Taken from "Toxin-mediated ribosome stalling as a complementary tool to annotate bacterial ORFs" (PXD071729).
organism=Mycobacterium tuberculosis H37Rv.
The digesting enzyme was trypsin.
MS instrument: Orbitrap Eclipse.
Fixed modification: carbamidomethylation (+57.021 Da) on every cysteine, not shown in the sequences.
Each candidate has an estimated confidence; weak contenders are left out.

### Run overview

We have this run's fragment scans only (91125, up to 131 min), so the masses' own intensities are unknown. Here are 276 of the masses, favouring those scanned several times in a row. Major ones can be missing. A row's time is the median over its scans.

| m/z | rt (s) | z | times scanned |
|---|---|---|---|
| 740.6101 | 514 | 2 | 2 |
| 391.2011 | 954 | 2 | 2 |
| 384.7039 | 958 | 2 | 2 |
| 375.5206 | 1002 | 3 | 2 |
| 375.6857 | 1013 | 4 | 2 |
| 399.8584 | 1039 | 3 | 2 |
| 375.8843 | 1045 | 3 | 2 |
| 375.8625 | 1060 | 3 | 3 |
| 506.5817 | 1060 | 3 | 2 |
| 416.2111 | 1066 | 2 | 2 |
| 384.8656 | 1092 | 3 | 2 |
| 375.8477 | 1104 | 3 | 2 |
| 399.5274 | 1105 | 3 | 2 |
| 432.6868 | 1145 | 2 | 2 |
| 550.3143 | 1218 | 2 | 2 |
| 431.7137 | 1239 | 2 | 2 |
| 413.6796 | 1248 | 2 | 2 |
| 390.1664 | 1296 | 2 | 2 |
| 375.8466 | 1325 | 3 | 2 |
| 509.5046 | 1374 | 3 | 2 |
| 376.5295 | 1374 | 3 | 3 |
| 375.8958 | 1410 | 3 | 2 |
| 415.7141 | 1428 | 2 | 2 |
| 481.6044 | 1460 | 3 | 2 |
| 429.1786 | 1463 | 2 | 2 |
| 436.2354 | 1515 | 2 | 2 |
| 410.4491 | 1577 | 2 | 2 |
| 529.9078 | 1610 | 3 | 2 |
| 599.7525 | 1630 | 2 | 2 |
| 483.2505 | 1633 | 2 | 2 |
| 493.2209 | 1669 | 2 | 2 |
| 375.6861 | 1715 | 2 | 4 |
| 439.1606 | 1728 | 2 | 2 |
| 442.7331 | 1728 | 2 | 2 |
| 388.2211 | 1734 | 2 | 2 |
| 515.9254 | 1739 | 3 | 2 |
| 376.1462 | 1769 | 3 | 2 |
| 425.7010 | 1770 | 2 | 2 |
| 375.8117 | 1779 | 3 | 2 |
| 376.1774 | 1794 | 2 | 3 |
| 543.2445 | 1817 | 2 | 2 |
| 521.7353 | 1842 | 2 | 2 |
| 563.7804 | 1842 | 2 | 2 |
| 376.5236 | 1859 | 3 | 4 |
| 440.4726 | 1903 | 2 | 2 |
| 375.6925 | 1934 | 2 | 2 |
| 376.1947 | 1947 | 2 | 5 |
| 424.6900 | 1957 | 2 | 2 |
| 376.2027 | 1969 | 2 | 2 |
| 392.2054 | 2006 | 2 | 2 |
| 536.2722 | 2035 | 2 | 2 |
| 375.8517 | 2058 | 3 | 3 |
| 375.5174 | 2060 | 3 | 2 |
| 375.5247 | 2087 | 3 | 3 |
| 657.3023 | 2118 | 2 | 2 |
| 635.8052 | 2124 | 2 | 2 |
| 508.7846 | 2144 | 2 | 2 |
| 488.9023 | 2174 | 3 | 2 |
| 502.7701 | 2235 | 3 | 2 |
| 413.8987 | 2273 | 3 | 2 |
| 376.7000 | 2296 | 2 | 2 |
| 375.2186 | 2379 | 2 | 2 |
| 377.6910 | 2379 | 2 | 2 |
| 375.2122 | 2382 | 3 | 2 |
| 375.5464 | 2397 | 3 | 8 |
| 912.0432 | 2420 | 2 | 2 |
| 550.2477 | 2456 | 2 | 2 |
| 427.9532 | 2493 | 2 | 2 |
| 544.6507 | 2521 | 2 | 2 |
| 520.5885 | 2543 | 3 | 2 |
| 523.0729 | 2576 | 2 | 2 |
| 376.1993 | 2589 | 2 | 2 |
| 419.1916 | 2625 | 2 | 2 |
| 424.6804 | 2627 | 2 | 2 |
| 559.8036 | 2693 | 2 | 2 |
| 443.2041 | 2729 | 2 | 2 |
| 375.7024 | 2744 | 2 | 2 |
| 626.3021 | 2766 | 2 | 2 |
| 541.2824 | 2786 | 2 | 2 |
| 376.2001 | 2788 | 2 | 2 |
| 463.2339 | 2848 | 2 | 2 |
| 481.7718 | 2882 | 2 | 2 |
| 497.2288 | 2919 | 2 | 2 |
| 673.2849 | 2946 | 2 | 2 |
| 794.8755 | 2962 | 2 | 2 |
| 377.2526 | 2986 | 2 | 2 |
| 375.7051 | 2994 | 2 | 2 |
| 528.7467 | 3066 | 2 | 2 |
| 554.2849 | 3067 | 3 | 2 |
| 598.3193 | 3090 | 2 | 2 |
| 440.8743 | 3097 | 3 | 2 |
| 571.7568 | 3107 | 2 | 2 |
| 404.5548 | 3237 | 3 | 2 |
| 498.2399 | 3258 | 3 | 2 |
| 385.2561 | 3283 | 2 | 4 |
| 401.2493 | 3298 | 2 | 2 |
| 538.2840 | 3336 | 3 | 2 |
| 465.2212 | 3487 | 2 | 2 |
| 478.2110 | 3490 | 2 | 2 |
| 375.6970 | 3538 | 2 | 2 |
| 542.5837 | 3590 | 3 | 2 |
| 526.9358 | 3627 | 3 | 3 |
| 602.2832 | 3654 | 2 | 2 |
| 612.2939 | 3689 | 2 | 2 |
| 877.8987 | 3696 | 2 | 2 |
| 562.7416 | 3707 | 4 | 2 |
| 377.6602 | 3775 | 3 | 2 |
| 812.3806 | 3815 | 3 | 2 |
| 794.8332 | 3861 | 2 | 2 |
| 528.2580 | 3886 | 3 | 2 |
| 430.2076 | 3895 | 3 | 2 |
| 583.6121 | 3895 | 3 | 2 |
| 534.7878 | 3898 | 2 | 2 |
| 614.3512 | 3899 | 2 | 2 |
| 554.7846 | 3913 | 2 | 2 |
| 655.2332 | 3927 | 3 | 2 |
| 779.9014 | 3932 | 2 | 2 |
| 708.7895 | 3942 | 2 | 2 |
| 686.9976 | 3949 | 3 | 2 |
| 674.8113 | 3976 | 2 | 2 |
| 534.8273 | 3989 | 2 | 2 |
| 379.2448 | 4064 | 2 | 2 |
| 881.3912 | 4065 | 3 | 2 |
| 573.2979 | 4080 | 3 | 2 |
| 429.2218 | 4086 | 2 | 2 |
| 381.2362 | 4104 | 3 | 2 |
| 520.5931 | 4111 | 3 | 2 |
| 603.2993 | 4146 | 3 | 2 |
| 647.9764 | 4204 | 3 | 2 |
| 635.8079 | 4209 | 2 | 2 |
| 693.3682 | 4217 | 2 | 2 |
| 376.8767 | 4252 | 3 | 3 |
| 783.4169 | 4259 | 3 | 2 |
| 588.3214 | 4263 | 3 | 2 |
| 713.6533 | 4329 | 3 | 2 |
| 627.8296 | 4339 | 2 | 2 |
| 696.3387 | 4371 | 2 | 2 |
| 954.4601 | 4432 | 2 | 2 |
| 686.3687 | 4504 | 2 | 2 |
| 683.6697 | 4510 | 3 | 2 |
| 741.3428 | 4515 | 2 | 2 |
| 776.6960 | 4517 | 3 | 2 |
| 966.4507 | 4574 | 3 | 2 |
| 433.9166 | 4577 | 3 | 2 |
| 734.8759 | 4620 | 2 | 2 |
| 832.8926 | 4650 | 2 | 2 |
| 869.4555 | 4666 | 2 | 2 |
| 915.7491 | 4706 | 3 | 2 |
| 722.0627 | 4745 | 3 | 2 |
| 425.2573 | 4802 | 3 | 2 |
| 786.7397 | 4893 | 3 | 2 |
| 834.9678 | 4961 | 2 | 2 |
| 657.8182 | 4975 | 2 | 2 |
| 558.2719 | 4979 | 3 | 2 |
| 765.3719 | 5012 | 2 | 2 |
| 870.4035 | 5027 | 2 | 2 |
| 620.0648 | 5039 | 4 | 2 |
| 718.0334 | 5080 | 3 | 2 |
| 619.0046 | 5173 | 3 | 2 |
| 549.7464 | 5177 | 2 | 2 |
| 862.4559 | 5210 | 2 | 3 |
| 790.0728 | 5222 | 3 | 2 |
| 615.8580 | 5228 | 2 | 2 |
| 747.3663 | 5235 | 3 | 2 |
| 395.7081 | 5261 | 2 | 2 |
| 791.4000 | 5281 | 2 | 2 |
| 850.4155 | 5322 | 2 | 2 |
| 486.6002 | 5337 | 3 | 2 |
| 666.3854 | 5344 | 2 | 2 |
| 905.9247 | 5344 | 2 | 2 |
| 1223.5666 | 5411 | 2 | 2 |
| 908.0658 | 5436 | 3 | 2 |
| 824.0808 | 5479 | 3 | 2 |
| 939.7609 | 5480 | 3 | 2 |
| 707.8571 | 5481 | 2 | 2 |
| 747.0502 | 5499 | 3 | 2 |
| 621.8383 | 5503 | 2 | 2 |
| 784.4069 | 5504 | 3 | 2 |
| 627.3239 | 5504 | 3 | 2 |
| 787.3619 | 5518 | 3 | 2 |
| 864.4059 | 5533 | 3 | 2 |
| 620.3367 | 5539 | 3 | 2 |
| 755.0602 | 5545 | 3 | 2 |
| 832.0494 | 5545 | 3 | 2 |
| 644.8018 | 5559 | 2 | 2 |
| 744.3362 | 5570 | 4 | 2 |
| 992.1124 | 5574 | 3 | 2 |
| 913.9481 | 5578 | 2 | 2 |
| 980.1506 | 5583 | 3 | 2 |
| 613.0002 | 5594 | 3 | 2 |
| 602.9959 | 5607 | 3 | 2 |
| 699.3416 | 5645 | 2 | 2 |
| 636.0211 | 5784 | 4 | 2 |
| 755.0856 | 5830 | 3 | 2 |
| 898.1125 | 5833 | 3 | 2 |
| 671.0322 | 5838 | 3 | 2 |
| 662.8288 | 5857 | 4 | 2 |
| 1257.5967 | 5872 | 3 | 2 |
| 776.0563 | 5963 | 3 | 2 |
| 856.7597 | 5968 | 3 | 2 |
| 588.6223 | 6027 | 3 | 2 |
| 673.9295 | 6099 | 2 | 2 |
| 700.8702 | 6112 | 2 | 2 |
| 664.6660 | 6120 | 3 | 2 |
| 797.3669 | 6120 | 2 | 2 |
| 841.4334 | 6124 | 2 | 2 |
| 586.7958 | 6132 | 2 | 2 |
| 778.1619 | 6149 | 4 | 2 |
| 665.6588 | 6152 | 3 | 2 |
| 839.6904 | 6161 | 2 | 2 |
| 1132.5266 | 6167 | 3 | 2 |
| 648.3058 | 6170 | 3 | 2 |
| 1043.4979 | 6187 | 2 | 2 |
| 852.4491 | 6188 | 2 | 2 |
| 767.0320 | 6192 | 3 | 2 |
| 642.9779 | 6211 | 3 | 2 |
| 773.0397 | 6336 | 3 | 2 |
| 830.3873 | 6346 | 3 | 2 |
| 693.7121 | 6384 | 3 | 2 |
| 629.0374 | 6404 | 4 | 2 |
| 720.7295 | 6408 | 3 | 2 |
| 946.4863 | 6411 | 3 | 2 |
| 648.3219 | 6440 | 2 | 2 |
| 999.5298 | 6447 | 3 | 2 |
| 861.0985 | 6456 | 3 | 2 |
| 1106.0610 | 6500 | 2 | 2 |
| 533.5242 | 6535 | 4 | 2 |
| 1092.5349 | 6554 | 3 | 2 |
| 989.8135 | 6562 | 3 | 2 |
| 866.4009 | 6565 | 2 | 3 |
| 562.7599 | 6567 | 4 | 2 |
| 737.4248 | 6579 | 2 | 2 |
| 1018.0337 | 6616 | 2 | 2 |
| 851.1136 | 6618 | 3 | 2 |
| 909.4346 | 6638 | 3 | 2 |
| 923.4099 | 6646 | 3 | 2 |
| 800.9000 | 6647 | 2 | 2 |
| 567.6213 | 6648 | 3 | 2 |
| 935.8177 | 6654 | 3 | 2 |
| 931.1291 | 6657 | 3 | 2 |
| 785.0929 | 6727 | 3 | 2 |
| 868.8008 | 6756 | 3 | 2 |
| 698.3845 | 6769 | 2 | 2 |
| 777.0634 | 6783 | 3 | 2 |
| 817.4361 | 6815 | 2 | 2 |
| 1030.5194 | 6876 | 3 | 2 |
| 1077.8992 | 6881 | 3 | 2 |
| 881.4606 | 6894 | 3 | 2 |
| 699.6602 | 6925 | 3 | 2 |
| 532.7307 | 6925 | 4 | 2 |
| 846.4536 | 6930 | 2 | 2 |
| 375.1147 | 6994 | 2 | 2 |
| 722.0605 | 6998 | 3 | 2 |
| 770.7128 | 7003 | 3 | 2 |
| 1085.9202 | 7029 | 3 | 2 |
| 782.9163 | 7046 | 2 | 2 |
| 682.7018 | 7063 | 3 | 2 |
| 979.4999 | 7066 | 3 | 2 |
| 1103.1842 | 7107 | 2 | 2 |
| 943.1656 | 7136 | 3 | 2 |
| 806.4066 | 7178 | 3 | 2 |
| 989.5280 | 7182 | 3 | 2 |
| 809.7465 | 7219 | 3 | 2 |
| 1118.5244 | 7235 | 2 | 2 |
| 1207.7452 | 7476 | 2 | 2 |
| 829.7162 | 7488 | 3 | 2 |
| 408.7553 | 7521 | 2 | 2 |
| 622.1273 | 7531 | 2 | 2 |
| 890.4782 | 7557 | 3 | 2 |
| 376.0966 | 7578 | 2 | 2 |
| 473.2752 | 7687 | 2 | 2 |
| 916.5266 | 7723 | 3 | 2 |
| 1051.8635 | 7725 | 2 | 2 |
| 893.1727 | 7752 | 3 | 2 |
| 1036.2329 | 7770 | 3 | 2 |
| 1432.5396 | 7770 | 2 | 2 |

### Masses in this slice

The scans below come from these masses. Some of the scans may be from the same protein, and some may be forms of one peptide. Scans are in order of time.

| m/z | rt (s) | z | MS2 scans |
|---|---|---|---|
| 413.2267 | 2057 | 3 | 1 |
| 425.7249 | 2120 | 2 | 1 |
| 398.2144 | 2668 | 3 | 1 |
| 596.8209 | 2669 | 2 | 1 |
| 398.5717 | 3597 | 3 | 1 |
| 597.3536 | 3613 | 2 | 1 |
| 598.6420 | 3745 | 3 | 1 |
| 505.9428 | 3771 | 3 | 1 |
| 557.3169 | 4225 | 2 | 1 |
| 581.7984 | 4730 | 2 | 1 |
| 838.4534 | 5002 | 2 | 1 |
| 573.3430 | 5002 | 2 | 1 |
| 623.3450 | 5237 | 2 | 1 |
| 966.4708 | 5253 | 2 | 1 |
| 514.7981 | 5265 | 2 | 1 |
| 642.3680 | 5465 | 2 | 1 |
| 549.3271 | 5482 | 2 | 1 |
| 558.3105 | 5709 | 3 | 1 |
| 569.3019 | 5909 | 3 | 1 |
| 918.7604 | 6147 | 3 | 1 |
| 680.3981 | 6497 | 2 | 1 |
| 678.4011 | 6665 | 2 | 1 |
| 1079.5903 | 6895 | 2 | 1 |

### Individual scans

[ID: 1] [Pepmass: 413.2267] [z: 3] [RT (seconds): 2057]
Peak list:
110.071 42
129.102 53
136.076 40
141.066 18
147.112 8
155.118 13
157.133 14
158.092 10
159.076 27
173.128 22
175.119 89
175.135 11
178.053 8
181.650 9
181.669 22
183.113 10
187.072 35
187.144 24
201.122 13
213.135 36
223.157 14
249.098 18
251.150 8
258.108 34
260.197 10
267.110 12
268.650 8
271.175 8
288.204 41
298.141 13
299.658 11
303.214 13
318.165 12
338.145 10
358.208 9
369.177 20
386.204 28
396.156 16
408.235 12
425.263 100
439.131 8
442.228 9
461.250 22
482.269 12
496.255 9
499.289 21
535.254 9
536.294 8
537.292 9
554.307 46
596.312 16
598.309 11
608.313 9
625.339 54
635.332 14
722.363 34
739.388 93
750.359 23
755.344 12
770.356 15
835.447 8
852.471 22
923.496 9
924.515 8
Interpretation: KADALNAEHIR 0.99
Protein: Glutamate--tRNA ligase (gltX, P9WFV9)
Peak labels:
  110.071 H immonium
  158.092 y1-NH3
  159.076 internal AD-CO
  175.119 y1
  183.113 b2-NH3
  187.072 internal AD
  213.135 y3^2
  223.157 internal HI-CO
  249.098 internal EH-H2O
  251.150 internal HI
  258.108 internal ADA
  267.110 internal EH
  268.650 y4-H2O^2
  271.175 y2-NH3
  288.204 y2
  298.141 b3-NH3
  338.145 internal AEH
  358.208 a4
  369.177 b4-NH3
  386.204 b4
  408.235 y3-NH3
  425.263 y3
  499.289 b5
  536.294 y4-H2O
  554.307 y4
  596.312 b6-NH3
  608.313 y5-NH3
  625.339 y5
  722.363 y6-NH3
  739.388 y6
  835.447 y7-NH3
  852.471 y7

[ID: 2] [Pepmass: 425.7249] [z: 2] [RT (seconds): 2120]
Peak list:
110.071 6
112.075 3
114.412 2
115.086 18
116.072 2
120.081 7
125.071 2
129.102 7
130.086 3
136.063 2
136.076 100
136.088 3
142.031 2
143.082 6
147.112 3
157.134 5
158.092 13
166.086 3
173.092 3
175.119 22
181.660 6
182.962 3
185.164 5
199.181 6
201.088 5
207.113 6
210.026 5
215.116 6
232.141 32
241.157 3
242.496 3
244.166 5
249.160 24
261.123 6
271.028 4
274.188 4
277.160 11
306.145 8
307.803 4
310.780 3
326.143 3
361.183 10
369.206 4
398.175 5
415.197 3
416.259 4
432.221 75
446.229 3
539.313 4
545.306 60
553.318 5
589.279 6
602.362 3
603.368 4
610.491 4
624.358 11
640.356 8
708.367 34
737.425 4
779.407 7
Interpretation: AAYLAEGR 0.99
Protein: Glutamate--tRNA ligase (gltX, P9WFV9)
Peak labels:
  115.086 a2
  125.071 b2-H2O
  136.076 Y immonium
  143.082 b2
  158.092 y1-NH3
  173.092 internal AE-CO
  175.119 y1
  201.088 internal AE
  215.116 y2-NH3
  232.141 y2
  306.145 b3
  361.183 y3
  415.197 y4-NH3
  432.221 y4
  545.306 y5
  708.367 y6
  779.407 y7

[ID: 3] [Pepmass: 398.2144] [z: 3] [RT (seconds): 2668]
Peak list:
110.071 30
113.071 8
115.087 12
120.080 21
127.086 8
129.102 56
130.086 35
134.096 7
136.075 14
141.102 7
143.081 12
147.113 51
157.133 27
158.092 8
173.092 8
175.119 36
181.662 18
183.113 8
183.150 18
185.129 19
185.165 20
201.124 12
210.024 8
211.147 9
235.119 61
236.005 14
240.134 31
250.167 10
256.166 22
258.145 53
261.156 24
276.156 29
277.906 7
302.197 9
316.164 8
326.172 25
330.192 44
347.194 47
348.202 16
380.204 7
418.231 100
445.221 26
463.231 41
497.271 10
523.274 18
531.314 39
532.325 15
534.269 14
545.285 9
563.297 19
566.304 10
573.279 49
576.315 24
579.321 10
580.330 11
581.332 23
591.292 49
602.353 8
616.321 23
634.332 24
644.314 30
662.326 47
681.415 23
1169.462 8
Interpretation: HPIDAGALAAEK 0.99
Protein: Probable serine protease HtrA1 (htrA1, O06291)
Peak labels:
  110.071 H immonium
  115.087 internal AA-CO
  129.102 y1-H2O
  130.086 y1-NH3
  143.081 internal AA
  147.113 y1
  157.133 internal AL-CO
  183.150 internal PI-CO
  185.129 internal AL
  211.147 internal PI
  235.119 b2
  256.166 internal ALA
  258.145 y2-H2O
  276.156 y2
  326.172 internal PID
  330.192 y7^2
  347.194 y3
  348.202 b3
  418.231 y4
  445.221 b4-H2O
  463.231 b4
  531.314 y5
  534.269 b5
  563.297 a6
  573.279 b6-H2O
  591.292 b6
  602.353 y6
  634.332 a7
  644.314 b7-H2O
  662.326 b7

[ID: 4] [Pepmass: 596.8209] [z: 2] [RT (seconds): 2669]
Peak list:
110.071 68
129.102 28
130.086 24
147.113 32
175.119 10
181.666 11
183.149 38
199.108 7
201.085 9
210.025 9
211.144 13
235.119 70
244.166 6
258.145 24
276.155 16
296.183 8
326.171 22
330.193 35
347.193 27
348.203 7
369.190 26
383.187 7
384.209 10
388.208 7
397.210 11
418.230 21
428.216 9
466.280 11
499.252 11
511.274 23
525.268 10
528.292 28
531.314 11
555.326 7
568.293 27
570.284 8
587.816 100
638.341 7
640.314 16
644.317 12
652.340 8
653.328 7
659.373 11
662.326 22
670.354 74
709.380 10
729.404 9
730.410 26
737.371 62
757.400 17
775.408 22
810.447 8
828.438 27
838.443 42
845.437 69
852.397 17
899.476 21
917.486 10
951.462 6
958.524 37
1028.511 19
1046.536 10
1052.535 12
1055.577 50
Same neutral mass as scan 3, in a different charge state and at about the same time. Shared peaks include that scan's b3, b7, y1, y2, y3, y4, y5 and y7^2.
Interpretation: HPIDAGALAAEK 0.99
Protein: Probable serine protease HtrA1 (htrA1, O06291)
Peak labels:
  110.071 H immonium
  129.102 y1-H2O
  130.086 y1-NH3
  147.113 y1
  183.149 internal PI-CO
  201.085 internal AE
  211.144 internal PI
  235.119 b2
  258.145 y2-H2O
  276.155 y2
  326.171 internal PID
  330.193 y7^2
  347.193 y3
  348.203 b3
  388.208 b8^2
  397.210 internal PIDA
  418.230 y4
  525.268 internal PIDAGA
  528.292 y11^2
  531.314 y5
  587.816 precursor-H2O^2
  644.317 b7-H2O
  659.373 y7
  662.326 b7
  730.410 y8
  757.400 b8-H2O
  775.408 b8
  828.438 b9-H2O
  845.437 y9
  899.476 b10-H2O
  917.486 b10
  958.524 y10
  1028.511 b11-H2O
  1046.536 b11
  1055.577 y11
Probably mixed in: RPSTLDPAVDPEGAHAR [z=3] - y1 175.119, y5 511.274, b5 555.326, y6 640.314, b6 670.354, y7 737.371, b8 838.443, y8 852.397, y9 951.462, b10 1052.535

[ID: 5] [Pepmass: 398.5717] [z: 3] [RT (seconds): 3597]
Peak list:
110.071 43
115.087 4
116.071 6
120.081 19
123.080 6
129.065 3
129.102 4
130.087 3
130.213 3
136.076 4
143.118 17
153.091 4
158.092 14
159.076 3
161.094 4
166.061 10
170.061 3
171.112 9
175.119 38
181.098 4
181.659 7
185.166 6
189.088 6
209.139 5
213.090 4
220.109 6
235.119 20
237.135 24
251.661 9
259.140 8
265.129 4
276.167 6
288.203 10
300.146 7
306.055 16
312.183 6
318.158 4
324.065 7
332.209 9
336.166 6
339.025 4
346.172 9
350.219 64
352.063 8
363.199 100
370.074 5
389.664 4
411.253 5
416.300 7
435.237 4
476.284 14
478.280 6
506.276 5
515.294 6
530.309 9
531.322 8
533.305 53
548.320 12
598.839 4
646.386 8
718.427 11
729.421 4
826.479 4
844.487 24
Interpretation: IVHPTLGISTR 0.99
Protein: Probable serine protease HtrA1 (htrA1, O06291)
Peak labels:
  110.071 H immonium
  143.118 internal LG-CO
  158.092 y1-NH3
  161.094 internal ST-CO
  171.112 internal LG
  175.119 y1
  185.166 a2
  189.088 internal ST
  209.139 internal VH-CO
  235.119 internal HP
  237.135 internal VH
  259.140 y2-NH3
  276.167 y2
  318.158 internal HPT-H2O
  332.209 b3-H2O
  336.166 internal HPT
  346.172 y3-NH3
  350.219 b3
  363.199 y3
  435.237 internal VHPT
  476.284 y4
  515.294 y5-H2O
  530.309 b5-H2O
  533.305 y5
  548.320 b5
  646.386 y6
  718.427 b7
  729.421 y7-H2O
  826.479 y8-H2O
  844.487 y8

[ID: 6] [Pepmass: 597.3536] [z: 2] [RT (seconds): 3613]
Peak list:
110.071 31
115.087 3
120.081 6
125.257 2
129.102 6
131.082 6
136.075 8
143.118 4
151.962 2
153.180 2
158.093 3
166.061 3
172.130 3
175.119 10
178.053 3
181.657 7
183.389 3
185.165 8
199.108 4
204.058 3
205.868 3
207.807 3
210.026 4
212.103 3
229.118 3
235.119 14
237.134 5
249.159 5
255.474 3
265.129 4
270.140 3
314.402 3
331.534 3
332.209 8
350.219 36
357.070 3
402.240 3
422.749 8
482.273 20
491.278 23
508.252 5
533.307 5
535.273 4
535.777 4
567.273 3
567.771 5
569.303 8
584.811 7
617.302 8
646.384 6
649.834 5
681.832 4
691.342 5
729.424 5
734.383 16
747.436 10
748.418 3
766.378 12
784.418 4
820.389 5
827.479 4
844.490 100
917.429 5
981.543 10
The same neutral mass as scan 5, in a different charge state and at about the same time. Shared peaks include that scan's b3, y1, y5, y6 and y8.
Interpretation: IVHPTLGISTR 0.99
Protein: Probable serine protease HtrA1 (htrA1, O06291)
Peak labels:
  110.071 H immonium
  158.093 y1-NH3
  175.119 y1
  185.165 a2
  199.108 internal PT
  235.119 internal HP
  237.134 internal VH
  332.209 b3-H2O
  350.219 b3
  422.749 y8^2
  482.273 y9-H2O^2
  491.278 y9^2
  533.307 y5
  646.384 y6
  729.424 y7-H2O
  747.436 y7
  844.490 y8
  981.543 y9

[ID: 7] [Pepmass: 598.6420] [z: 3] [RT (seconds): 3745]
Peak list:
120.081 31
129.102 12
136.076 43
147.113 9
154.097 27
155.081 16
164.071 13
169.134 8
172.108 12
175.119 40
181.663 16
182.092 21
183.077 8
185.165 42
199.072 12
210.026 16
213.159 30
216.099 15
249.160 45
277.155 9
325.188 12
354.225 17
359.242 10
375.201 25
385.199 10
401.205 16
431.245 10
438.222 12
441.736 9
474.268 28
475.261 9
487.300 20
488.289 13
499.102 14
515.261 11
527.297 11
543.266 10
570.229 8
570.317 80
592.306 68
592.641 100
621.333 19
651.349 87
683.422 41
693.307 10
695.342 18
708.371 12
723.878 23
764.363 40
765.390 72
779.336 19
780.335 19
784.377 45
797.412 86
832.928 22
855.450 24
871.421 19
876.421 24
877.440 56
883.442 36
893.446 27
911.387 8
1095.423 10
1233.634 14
Interpretation: QAFGRPSGVQGSFVAER isolated at M+1 0.99
Protein: Probable serine protease HtrA1 (htrA1, O06291)
Peak labels:
  120.081 F immonium
  172.108 a2
  175.119 y1
  182.092 b2-H2O
  183.077 b2-NH3
  375.201 y3
  401.205 b8^2
  438.222 y8-H2O^2
  441.736 b9-H2O^2
  474.268 y4
  543.266 b5-NH3
  592.306 precursor-H2O^3
  592.641 precursor-NH3^3
  621.333 y5
  708.371 y6
  723.878 y14^2
  765.390 y7
  784.377 b8-NH3
  797.412 y15^2
  832.928 y16^2
  876.421 y8-NH3
  883.442 b9-NH3
  893.446 y8
  1233.634 y12

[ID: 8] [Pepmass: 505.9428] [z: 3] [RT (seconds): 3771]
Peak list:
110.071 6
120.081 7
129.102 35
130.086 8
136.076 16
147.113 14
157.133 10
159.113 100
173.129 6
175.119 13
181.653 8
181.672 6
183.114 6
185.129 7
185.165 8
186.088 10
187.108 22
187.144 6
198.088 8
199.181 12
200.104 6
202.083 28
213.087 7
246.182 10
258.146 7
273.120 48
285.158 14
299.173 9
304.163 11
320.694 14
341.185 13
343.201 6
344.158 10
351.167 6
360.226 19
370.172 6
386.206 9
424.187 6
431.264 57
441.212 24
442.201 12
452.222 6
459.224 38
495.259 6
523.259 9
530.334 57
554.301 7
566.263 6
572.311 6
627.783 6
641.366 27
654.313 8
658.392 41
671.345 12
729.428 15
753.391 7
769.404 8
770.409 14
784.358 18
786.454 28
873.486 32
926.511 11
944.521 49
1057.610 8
Interpretation: SVSNAIASGAQVANVK 0.99
Protein: Probable serine protease HtrA1 (htrA1, O06291)
Peak labels:
  129.102 y1-H2O
  130.086 y1-NH3
  147.113 y1
  157.133 internal AI-CO
  159.113 a2
  185.129 internal AI
  186.088 internal NA
  187.108 b2
  200.104 internal AQ
  202.083 internal SN
  246.182 y2
  273.120 internal SNA
  285.158 internal VAN
  299.173 internal NAI
  343.201 y3-NH3
  344.158 internal SGAQ
  360.226 y3
  370.172 b4-H2O
  386.206 internal SNAI
  431.264 y4
  441.212 b5-H2O
  442.201 b5-NH3
  459.224 b5
  530.334 y5
  554.301 b6-H2O
  572.311 b6
  641.366 y6-NH3
  658.392 y6
  729.428 y7
  786.454 y8
  873.486 y9
  926.511 y10-H2O
  944.521 y10
  1057.610 y11

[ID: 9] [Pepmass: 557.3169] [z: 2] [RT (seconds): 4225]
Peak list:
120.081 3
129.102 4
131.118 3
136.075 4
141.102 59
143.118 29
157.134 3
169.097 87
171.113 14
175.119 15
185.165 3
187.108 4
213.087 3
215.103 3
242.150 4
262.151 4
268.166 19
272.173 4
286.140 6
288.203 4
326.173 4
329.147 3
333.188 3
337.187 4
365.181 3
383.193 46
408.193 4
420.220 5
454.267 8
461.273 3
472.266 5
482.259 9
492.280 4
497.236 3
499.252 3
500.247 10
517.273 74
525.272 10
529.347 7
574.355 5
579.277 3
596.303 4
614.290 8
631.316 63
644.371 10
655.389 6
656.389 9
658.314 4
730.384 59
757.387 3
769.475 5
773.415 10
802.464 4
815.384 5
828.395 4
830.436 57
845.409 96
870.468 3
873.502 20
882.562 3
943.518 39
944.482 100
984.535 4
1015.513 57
Interpretation: AVLGEDQILR 0.99
Protein: Glucose-6-phosphate 1-dehydrogenase 1 (zwf1, P9WN71)
Peak labels:
  143.118 a2
  171.113 b2
  175.119 y1
  288.203 y2
  472.266 y8^2
  529.347 y4
  644.371 y5
  773.415 y6
  830.436 y7
  943.518 y8
Probably mixed in: IQAEVLSNLK [z=2] - b2 242.150, y4 461.273, y5 574.355, y7 802.464, y8 873.502

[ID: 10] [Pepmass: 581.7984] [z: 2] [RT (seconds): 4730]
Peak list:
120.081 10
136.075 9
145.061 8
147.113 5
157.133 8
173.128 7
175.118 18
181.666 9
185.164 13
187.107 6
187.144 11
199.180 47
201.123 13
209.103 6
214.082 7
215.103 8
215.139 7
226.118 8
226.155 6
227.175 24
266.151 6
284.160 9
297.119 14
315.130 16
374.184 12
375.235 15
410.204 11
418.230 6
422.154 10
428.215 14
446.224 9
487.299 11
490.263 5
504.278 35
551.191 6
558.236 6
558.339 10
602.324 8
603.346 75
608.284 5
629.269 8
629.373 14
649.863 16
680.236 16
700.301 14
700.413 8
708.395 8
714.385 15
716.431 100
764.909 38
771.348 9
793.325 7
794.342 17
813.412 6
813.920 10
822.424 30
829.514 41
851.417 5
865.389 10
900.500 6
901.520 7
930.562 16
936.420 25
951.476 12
Interpretation: LLAAGEAYHAF 0.80 or anything else 0.20
Protein: Glutamate--tRNA ligase (gltX, P9WFV9), if the peptide is right
Peak labels:
  120.081 F immonium
  136.075 Y immonium
  199.180 a2
  227.175 b2
  374.184 y3
  608.284 y5
  794.342 y7
  865.389 y8
  936.420 y9

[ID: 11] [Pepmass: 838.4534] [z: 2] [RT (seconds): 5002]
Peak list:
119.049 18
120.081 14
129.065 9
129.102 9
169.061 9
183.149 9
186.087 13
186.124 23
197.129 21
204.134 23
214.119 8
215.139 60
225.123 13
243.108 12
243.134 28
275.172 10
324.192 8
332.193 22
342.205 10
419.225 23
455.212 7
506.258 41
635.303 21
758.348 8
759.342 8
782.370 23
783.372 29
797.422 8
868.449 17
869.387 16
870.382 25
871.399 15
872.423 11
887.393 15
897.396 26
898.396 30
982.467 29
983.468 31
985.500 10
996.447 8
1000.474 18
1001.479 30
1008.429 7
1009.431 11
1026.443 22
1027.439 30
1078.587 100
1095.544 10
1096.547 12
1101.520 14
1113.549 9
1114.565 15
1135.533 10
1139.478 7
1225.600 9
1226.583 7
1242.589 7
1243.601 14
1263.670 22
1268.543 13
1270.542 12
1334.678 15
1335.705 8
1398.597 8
Interpretation: ELVAGQPIATTYLGSR 0.90
Protein: Galactofuranosyltransferase GlfT1 (glfT1, P9WMX3)
Peak labels:
  215.139 a2
  225.123 b2-H2O
  243.134 b2
  324.192 b3-H2O
  342.205 b3
  797.422 y7
  868.449 y8
  1078.587 y10
  1263.670 y12
Probably mixed in: EIETYHNLLEGGQEDFESSGAGK [z=3] - y2 204.134, y3 275.172, y4 332.193, y5 419.225, y6 506.258, y7 635.303, y8 782.370, b7 887.393, y9 897.396, b8 1000.474, y10 1026.443, y13 1268.543

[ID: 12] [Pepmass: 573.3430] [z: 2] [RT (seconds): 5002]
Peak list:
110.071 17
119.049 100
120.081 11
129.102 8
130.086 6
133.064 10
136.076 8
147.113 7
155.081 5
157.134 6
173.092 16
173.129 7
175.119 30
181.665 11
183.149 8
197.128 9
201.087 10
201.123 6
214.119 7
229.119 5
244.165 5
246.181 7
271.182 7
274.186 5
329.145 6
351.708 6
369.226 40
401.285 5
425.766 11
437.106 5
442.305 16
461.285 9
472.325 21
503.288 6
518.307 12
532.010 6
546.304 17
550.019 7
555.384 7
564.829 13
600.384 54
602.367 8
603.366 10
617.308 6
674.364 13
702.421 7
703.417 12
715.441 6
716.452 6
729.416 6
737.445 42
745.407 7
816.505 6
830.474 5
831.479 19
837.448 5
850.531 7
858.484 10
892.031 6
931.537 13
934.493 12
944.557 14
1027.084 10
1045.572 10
Interpretation: (-17.03)-QLALHQALIR 0.99
Protein: Glutamate--tRNA ligase (gltX, P9WFV9)
Peak labels:
  110.071 H immonium
  175.119 y1
  197.128 a2
  369.226 y6^2
  401.285 y3
  425.766 y7^2
  461.285 y8^2
  472.325 y4
  518.307 a5
  546.304 b5
  564.829 precursor-NH3^2
  600.384 y5
  674.364 b6
  737.445 y6
  745.407 b7
  850.531 y7
  858.484 b8
Probably mixed in: VNDLM(+15.99)LPVVK [z=2] - y1 147.113, b2 214.119, y2 246.181, b3 329.145, y4 442.305, y5 555.384, y6 702.421

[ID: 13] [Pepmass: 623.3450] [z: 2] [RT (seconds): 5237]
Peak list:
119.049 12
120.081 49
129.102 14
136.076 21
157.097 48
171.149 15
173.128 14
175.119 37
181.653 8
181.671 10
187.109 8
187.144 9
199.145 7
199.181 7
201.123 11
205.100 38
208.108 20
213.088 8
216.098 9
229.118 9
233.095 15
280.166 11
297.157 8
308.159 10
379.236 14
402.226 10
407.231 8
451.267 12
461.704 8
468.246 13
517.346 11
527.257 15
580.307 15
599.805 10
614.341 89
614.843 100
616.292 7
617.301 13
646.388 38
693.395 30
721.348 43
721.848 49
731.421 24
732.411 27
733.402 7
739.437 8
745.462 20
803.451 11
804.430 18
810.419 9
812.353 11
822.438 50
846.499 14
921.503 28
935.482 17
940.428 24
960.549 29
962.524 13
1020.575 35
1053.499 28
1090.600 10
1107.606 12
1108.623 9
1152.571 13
Interpretation: QPVVELEYLR 0.99
Protein: Glucose-6-phosphate 1-dehydrogenase 1 (zwf1, P9WN71)
Peak labels:
  136.076 Y immonium
  175.119 y1
  208.108 b2-H2O
  308.159 b3-NH3
  407.231 b4-NH3
  451.267 y3
  580.307 y4
  614.341 precursor-H2O^2
  614.843 precursor-H2O^2 13C
  693.395 y5
  804.430 y6-H2O
  822.438 y6
  921.503 y7
  1020.575 y8
Probably mixed in: TMIQARPEDAGDVFNTVETIKR [z=4] - b2 233.095, y4 517.346, y5 646.388, y6 745.462, y8 960.549

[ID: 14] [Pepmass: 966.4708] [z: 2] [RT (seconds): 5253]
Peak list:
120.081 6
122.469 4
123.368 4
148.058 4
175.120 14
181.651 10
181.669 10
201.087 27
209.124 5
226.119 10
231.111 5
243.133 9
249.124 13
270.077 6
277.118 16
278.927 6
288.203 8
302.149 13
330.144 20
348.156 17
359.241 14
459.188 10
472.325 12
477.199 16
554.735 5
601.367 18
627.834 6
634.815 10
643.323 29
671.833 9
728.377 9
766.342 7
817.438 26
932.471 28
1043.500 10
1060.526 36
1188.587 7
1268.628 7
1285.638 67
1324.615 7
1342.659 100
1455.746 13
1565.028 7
Interpretation: EFAELGPQQDTDELAIR 0.99
Protein: Probable conserved membrane protein (Rv3482c, I6YG92)
Peak labels:
  120.081 F immonium
  175.120 y1
  201.087 internal AE
  226.119 internal PQ
  243.133 internal EL
  249.124 a2
  277.118 b2
  288.203 y2
  330.144 b3-H2O
  348.156 b3
  359.241 y3
  459.188 b4-H2O
  472.325 y4
  477.199 b4
  601.367 y5
  634.815 y11-NH3^2
  643.323 y11^2
  671.833 y12^2
  728.377 y13^2
  817.438 y7
  932.471 y8
  1043.500 y9-NH3
  1060.526 y9
  1188.587 y10
  1285.638 y11
  1342.659 y12
  1455.746 y13

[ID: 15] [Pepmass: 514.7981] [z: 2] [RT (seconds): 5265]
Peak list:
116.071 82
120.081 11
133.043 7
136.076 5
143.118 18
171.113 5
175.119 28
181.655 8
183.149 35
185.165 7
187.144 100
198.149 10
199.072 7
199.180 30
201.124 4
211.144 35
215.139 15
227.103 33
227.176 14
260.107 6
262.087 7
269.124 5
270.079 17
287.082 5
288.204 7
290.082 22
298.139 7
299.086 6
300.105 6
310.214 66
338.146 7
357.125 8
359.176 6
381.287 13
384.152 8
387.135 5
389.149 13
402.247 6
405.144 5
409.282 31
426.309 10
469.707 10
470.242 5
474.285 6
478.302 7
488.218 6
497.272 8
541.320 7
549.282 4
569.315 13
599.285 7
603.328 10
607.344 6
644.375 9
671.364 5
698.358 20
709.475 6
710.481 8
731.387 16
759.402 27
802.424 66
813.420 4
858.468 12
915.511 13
Interpretation: LLAQEWLR 0.99
Protein: Galactofuranosyltransferase GlfT1 (glfT1, P9WMX3)
Peak labels:
  175.119 y1
  199.180 a2
  227.176 b2
  288.204 y2
  474.285 y3
  603.328 y4
  731.387 y5
  802.424 y6
  915.511 y7

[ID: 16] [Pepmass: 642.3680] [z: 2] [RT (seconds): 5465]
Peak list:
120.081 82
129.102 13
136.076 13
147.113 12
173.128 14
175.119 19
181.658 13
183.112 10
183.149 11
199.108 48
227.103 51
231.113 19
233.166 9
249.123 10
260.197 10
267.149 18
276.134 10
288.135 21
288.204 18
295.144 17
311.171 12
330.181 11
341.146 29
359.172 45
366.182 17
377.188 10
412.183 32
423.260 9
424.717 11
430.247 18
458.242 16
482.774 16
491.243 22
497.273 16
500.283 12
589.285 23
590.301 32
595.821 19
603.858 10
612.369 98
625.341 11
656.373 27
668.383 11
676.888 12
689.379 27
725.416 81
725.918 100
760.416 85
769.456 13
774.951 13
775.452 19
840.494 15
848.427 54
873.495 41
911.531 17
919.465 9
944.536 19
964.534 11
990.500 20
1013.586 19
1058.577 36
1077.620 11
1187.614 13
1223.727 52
Interpretation: ASTLAAIGVPDLR 0.90
Protein: Galactofuranosyltransferase GlfT1 (glfT1, P9WMX3)
Peak labels:
  175.119 y1
  288.204 y2
  497.273 b6-H2O
  500.283 y4
  656.373 y6
  769.456 y7
  840.494 y8
  911.531 y9
Probably mixed in: AGFTVPEPLSLRPHYIK [z=3] - y1 147.113, y2 260.197, b3 276.134, y3 423.260, y8 1013.586, y10 1223.727

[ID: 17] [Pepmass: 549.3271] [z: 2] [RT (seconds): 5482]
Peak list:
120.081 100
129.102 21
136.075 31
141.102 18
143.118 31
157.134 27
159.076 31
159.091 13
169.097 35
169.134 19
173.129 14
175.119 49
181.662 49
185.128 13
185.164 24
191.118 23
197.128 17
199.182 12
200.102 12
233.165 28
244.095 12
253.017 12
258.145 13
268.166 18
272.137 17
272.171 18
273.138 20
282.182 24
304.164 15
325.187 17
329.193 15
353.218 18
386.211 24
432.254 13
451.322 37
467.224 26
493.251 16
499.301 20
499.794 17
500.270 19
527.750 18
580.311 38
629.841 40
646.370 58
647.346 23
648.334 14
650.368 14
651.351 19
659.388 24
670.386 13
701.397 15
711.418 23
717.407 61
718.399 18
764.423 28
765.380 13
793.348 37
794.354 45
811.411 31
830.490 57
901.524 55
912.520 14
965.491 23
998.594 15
Interpretation: VPALAFLPNR 0.99
Protein: Glucose-6-phosphate 1-dehydrogenase 1 (zwf1, P9WN71)
Peak labels:
  120.081 F immonium
  169.134 a2
  175.119 y1
  197.128 b2
  268.166 b3
  272.137 y2-NH3
  282.182 internal PAL
  325.187 internal LPN
  353.218 internal PALA
  386.211 y3
  499.301 y4
  499.794 y9^2
  646.370 y5
  717.407 y6
  830.490 y7
  901.524 y8
  998.594 y9

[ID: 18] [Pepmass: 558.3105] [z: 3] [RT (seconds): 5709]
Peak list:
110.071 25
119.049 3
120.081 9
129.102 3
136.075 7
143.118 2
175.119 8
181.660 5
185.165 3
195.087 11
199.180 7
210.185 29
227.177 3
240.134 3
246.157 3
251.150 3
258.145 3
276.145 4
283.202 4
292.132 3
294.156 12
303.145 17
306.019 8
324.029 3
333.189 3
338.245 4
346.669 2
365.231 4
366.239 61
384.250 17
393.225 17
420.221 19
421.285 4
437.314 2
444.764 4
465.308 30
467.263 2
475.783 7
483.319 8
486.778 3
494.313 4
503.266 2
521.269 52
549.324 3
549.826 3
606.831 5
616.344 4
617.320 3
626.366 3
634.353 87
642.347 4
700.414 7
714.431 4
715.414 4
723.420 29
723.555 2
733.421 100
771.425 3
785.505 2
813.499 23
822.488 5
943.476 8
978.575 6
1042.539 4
Interpretation: LLYAGLVGDHQLFAR 0.90
Protein: Glucose-6-phosphate 1-dehydrogenase 1 (zwf1, P9WN71)
Peak labels:
  110.071 H immonium
  120.081 F immonium
  136.075 Y immonium
  175.119 y1
  199.180 a2
  227.177 b2
  246.157 y2
  393.225 y3
  606.831 y11^2
  642.347 y12^2
  771.425 y6
  943.476 y8
  1042.539 y9

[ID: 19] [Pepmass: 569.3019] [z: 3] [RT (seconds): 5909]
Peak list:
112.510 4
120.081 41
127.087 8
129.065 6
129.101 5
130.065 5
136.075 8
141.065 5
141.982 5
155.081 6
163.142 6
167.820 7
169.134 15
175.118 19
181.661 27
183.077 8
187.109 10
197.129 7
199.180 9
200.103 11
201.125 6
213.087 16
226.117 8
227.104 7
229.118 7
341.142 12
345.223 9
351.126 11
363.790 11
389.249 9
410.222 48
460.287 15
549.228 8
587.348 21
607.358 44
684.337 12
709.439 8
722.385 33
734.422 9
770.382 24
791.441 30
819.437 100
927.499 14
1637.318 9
Interpretation: GPVTFAAGSVPDFALTR 0.90
Protein: Glutamate--tRNA ligase (gltX, P9WFV9)
Peak labels:
  120.081 F immonium
  127.087 a2
  129.065 internal AG
  155.081 b2
  169.134 internal PV-CO
  175.118 y1
  187.109 internal SV
  197.129 internal PV
  200.103 internal AAG
  201.125 internal VT
  213.087 internal PD
  389.249 y3
  410.222 y7^2
  460.287 y4
  607.358 y5
  722.385 y6
  770.382 b9-H2O
  819.437 y7

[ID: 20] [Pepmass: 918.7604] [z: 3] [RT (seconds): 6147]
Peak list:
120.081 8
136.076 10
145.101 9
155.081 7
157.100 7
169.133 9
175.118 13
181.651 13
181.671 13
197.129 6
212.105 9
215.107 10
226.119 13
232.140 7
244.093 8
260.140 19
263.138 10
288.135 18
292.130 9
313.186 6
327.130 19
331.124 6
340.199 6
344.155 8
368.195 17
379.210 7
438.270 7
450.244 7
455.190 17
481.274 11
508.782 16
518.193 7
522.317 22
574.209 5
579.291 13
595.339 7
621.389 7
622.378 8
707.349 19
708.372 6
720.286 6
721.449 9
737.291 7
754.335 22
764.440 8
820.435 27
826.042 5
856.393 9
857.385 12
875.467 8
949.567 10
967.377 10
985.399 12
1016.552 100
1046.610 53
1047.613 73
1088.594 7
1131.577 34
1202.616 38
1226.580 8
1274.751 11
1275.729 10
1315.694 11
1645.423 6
Interpretation: YQDQSDFTPNDQLADPVLQEAFGR 0.99
Protein: Probable serine protease HtrA1 (htrA1, O06291)
Peak labels:
  120.081 F immonium
  136.076 Y immonium
  175.118 y1
  232.140 y2
  292.130 b2
  313.186 internal QLA
  327.130 internal PND
  331.124 internal DQS
  379.210 y3
  438.270 internal PVLQ
  450.244 y4
  455.190 internal PNDQ
  508.782 y9^2
  518.193 b4-NH3
  579.291 y5
  707.349 y6
  820.435 y7
  967.377 b8-H2O
  985.399 b8
  1016.552 y9
  1131.577 y10
  1202.616 y11
  1315.694 y12

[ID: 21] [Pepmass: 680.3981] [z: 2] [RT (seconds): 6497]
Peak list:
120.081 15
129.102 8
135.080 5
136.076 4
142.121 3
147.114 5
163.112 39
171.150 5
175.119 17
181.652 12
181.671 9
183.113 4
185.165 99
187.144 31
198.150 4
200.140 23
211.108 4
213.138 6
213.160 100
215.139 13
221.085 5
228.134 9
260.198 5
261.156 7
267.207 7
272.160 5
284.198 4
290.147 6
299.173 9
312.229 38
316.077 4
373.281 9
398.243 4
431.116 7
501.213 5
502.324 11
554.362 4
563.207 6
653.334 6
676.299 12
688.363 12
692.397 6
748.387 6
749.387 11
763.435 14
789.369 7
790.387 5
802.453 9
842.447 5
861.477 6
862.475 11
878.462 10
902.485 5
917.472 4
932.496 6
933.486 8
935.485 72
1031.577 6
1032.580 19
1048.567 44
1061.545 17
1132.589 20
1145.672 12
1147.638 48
Interpretation: IVVLGDAW(+3.99)ELLK 0.90
Protein: Glutamate--tRNA ligase (gltX, P9WFV9)
Peak labels:
  129.102 y1-H2O
  147.114 y1
  185.165 a2
  213.160 b2
  260.198 y2
  312.229 b3
  373.281 y3
  502.324 y4
  692.397 y5
  763.435 y6
  878.462 y7
  917.472 y8-H2O
  935.485 y8
  1048.567 y9
  1147.638 y10

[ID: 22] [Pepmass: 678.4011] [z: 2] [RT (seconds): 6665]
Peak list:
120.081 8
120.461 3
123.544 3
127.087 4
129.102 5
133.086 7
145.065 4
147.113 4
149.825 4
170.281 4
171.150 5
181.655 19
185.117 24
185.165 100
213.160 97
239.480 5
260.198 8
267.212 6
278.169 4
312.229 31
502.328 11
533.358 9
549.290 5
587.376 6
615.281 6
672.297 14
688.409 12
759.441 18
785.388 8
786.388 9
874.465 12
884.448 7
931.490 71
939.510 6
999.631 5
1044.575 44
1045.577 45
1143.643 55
Against scan 21, the neutral mass is about 3.99 Da lighter. Recurring here: that scan's b2, b3, y1, y2 and y4. Shifted by that mass: scan 21's y5 to 688.409, y6 to 759.441, y7 to 874.465, y8 to 931.490, y9 to 1044.575.
Interpretation: IVVLGDAWELLK 0.99
Protein: Glutamate--tRNA ligase (gltX, P9WFV9)
Peak labels:
  129.102 y1-H2O
  147.113 y1
  185.165 a2
  213.160 b2
  260.198 y2
  312.229 b3
  502.328 y4
  688.409 y5
  759.441 y6
  874.465 y7
  931.490 y8
  1044.575 y9
  1045.577 y9 13C
  1143.643 y10

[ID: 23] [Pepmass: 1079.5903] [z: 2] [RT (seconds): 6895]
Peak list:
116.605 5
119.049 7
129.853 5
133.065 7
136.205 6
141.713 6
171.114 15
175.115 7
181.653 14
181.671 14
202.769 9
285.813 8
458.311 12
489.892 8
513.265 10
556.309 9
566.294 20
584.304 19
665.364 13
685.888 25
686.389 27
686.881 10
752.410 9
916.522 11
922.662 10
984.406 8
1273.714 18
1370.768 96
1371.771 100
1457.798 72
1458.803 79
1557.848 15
Interpretation: VAATGTTVSPPLFESLELLGR 0.90
Protein: Glutamate--tRNA ligase (gltX, P9WFV9)
Peak labels:
  171.114 b2
  458.311 y4
  584.304 b7-H2O
  685.888 y12^2
  686.389 y12^2 13C
  1273.714 y11
  1370.768 y12
  1371.771 y12 13C
  1457.798 y13
  1458.803 y13 13C

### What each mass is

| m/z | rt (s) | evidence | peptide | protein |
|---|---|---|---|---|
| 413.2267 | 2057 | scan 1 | KADALNAEHIR | gltX |
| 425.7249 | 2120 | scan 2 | AAYLAEGR | gltX |
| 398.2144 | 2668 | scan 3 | HPIDAGALAAEK | htrA1 |
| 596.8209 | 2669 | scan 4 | HPIDAGALAAEK | htrA1 |
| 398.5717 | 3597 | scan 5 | IVHPTLGISTR | htrA1 |
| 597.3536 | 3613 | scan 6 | IVHPTLGISTR | htrA1 |
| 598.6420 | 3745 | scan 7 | QAFGRPSGVQGSFVAER isolated at M+1 | htrA1 |
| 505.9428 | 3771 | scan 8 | SVSNAIASGAQVANVK | htrA1 |
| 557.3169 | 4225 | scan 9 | AVLGEDQILR | zwf1 |
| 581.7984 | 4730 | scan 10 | LLAAGEAYHAF (uncertain) | gltX, if the peptide is right |
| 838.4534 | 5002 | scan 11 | ELVAGQPIATTYLGSR | glfT1 |
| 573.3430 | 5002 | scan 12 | (-17.03)-QLALHQALIR | gltX |
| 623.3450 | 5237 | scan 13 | QPVVELEYLR | zwf1 |
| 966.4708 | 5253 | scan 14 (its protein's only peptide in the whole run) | EFAELGPQQDTDELAIR | Probable conserved membrane protein (I6YG92) (rests on one peptide) |
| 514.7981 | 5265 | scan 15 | LLAQEWLR | glfT1 |
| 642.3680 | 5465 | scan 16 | ASTLAAIGVPDLR | glfT1 |
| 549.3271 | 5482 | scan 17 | VPALAFLPNR | zwf1 |
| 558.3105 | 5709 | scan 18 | LLYAGLVGDHQLFAR | zwf1 |
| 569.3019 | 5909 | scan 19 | GPVTFAAGSVPDFALTR | gltX |
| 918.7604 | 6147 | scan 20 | YQDQSDFTPNDQLADPVLQEAFGR | htrA1 |
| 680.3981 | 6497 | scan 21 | IVVLGDAW(+3.99)ELLK | gltX |
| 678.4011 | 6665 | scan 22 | IVVLGDAWELLK | gltX |
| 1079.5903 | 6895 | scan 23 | VAATGTTVSPPLFESLELLGR | gltX |

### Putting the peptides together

- Scans 1, 2, 12, 19, 21, 22 and 23: 6 peptides of Glutamate--tRNA ligase (gltX, P9WFV9). These scans cover residues 145-152, 173-189, 225-234, 323-333, 373-384 and 453-473 of its 490 residues. Scan 10 may belong here too.
- Scans 3, 4, 5, 6, 7, 8 and 20: 5 peptides of Probable serine protease HtrA1 (htrA1, O06291). These scans cover residues 57-73, 79-102, 113-124 and 437-463 of its 528 residues.
- Scans 9, 13, 17 and 18: 4 peptides of Glucose-6-phosphate 1-dehydrogenase 1 (zwf1, P9WN71). These scans cover residues 159-168, 176-185, 335-344 and 397-411 of its 466 residues.
- Scans 11, 15 and 16: 3 peptides of Galactofuranosyltransferase GlfT1 (glfT1, P9WMX3). These scans cover residues 50-65, 172-184 and 260-267 of its 304 residues.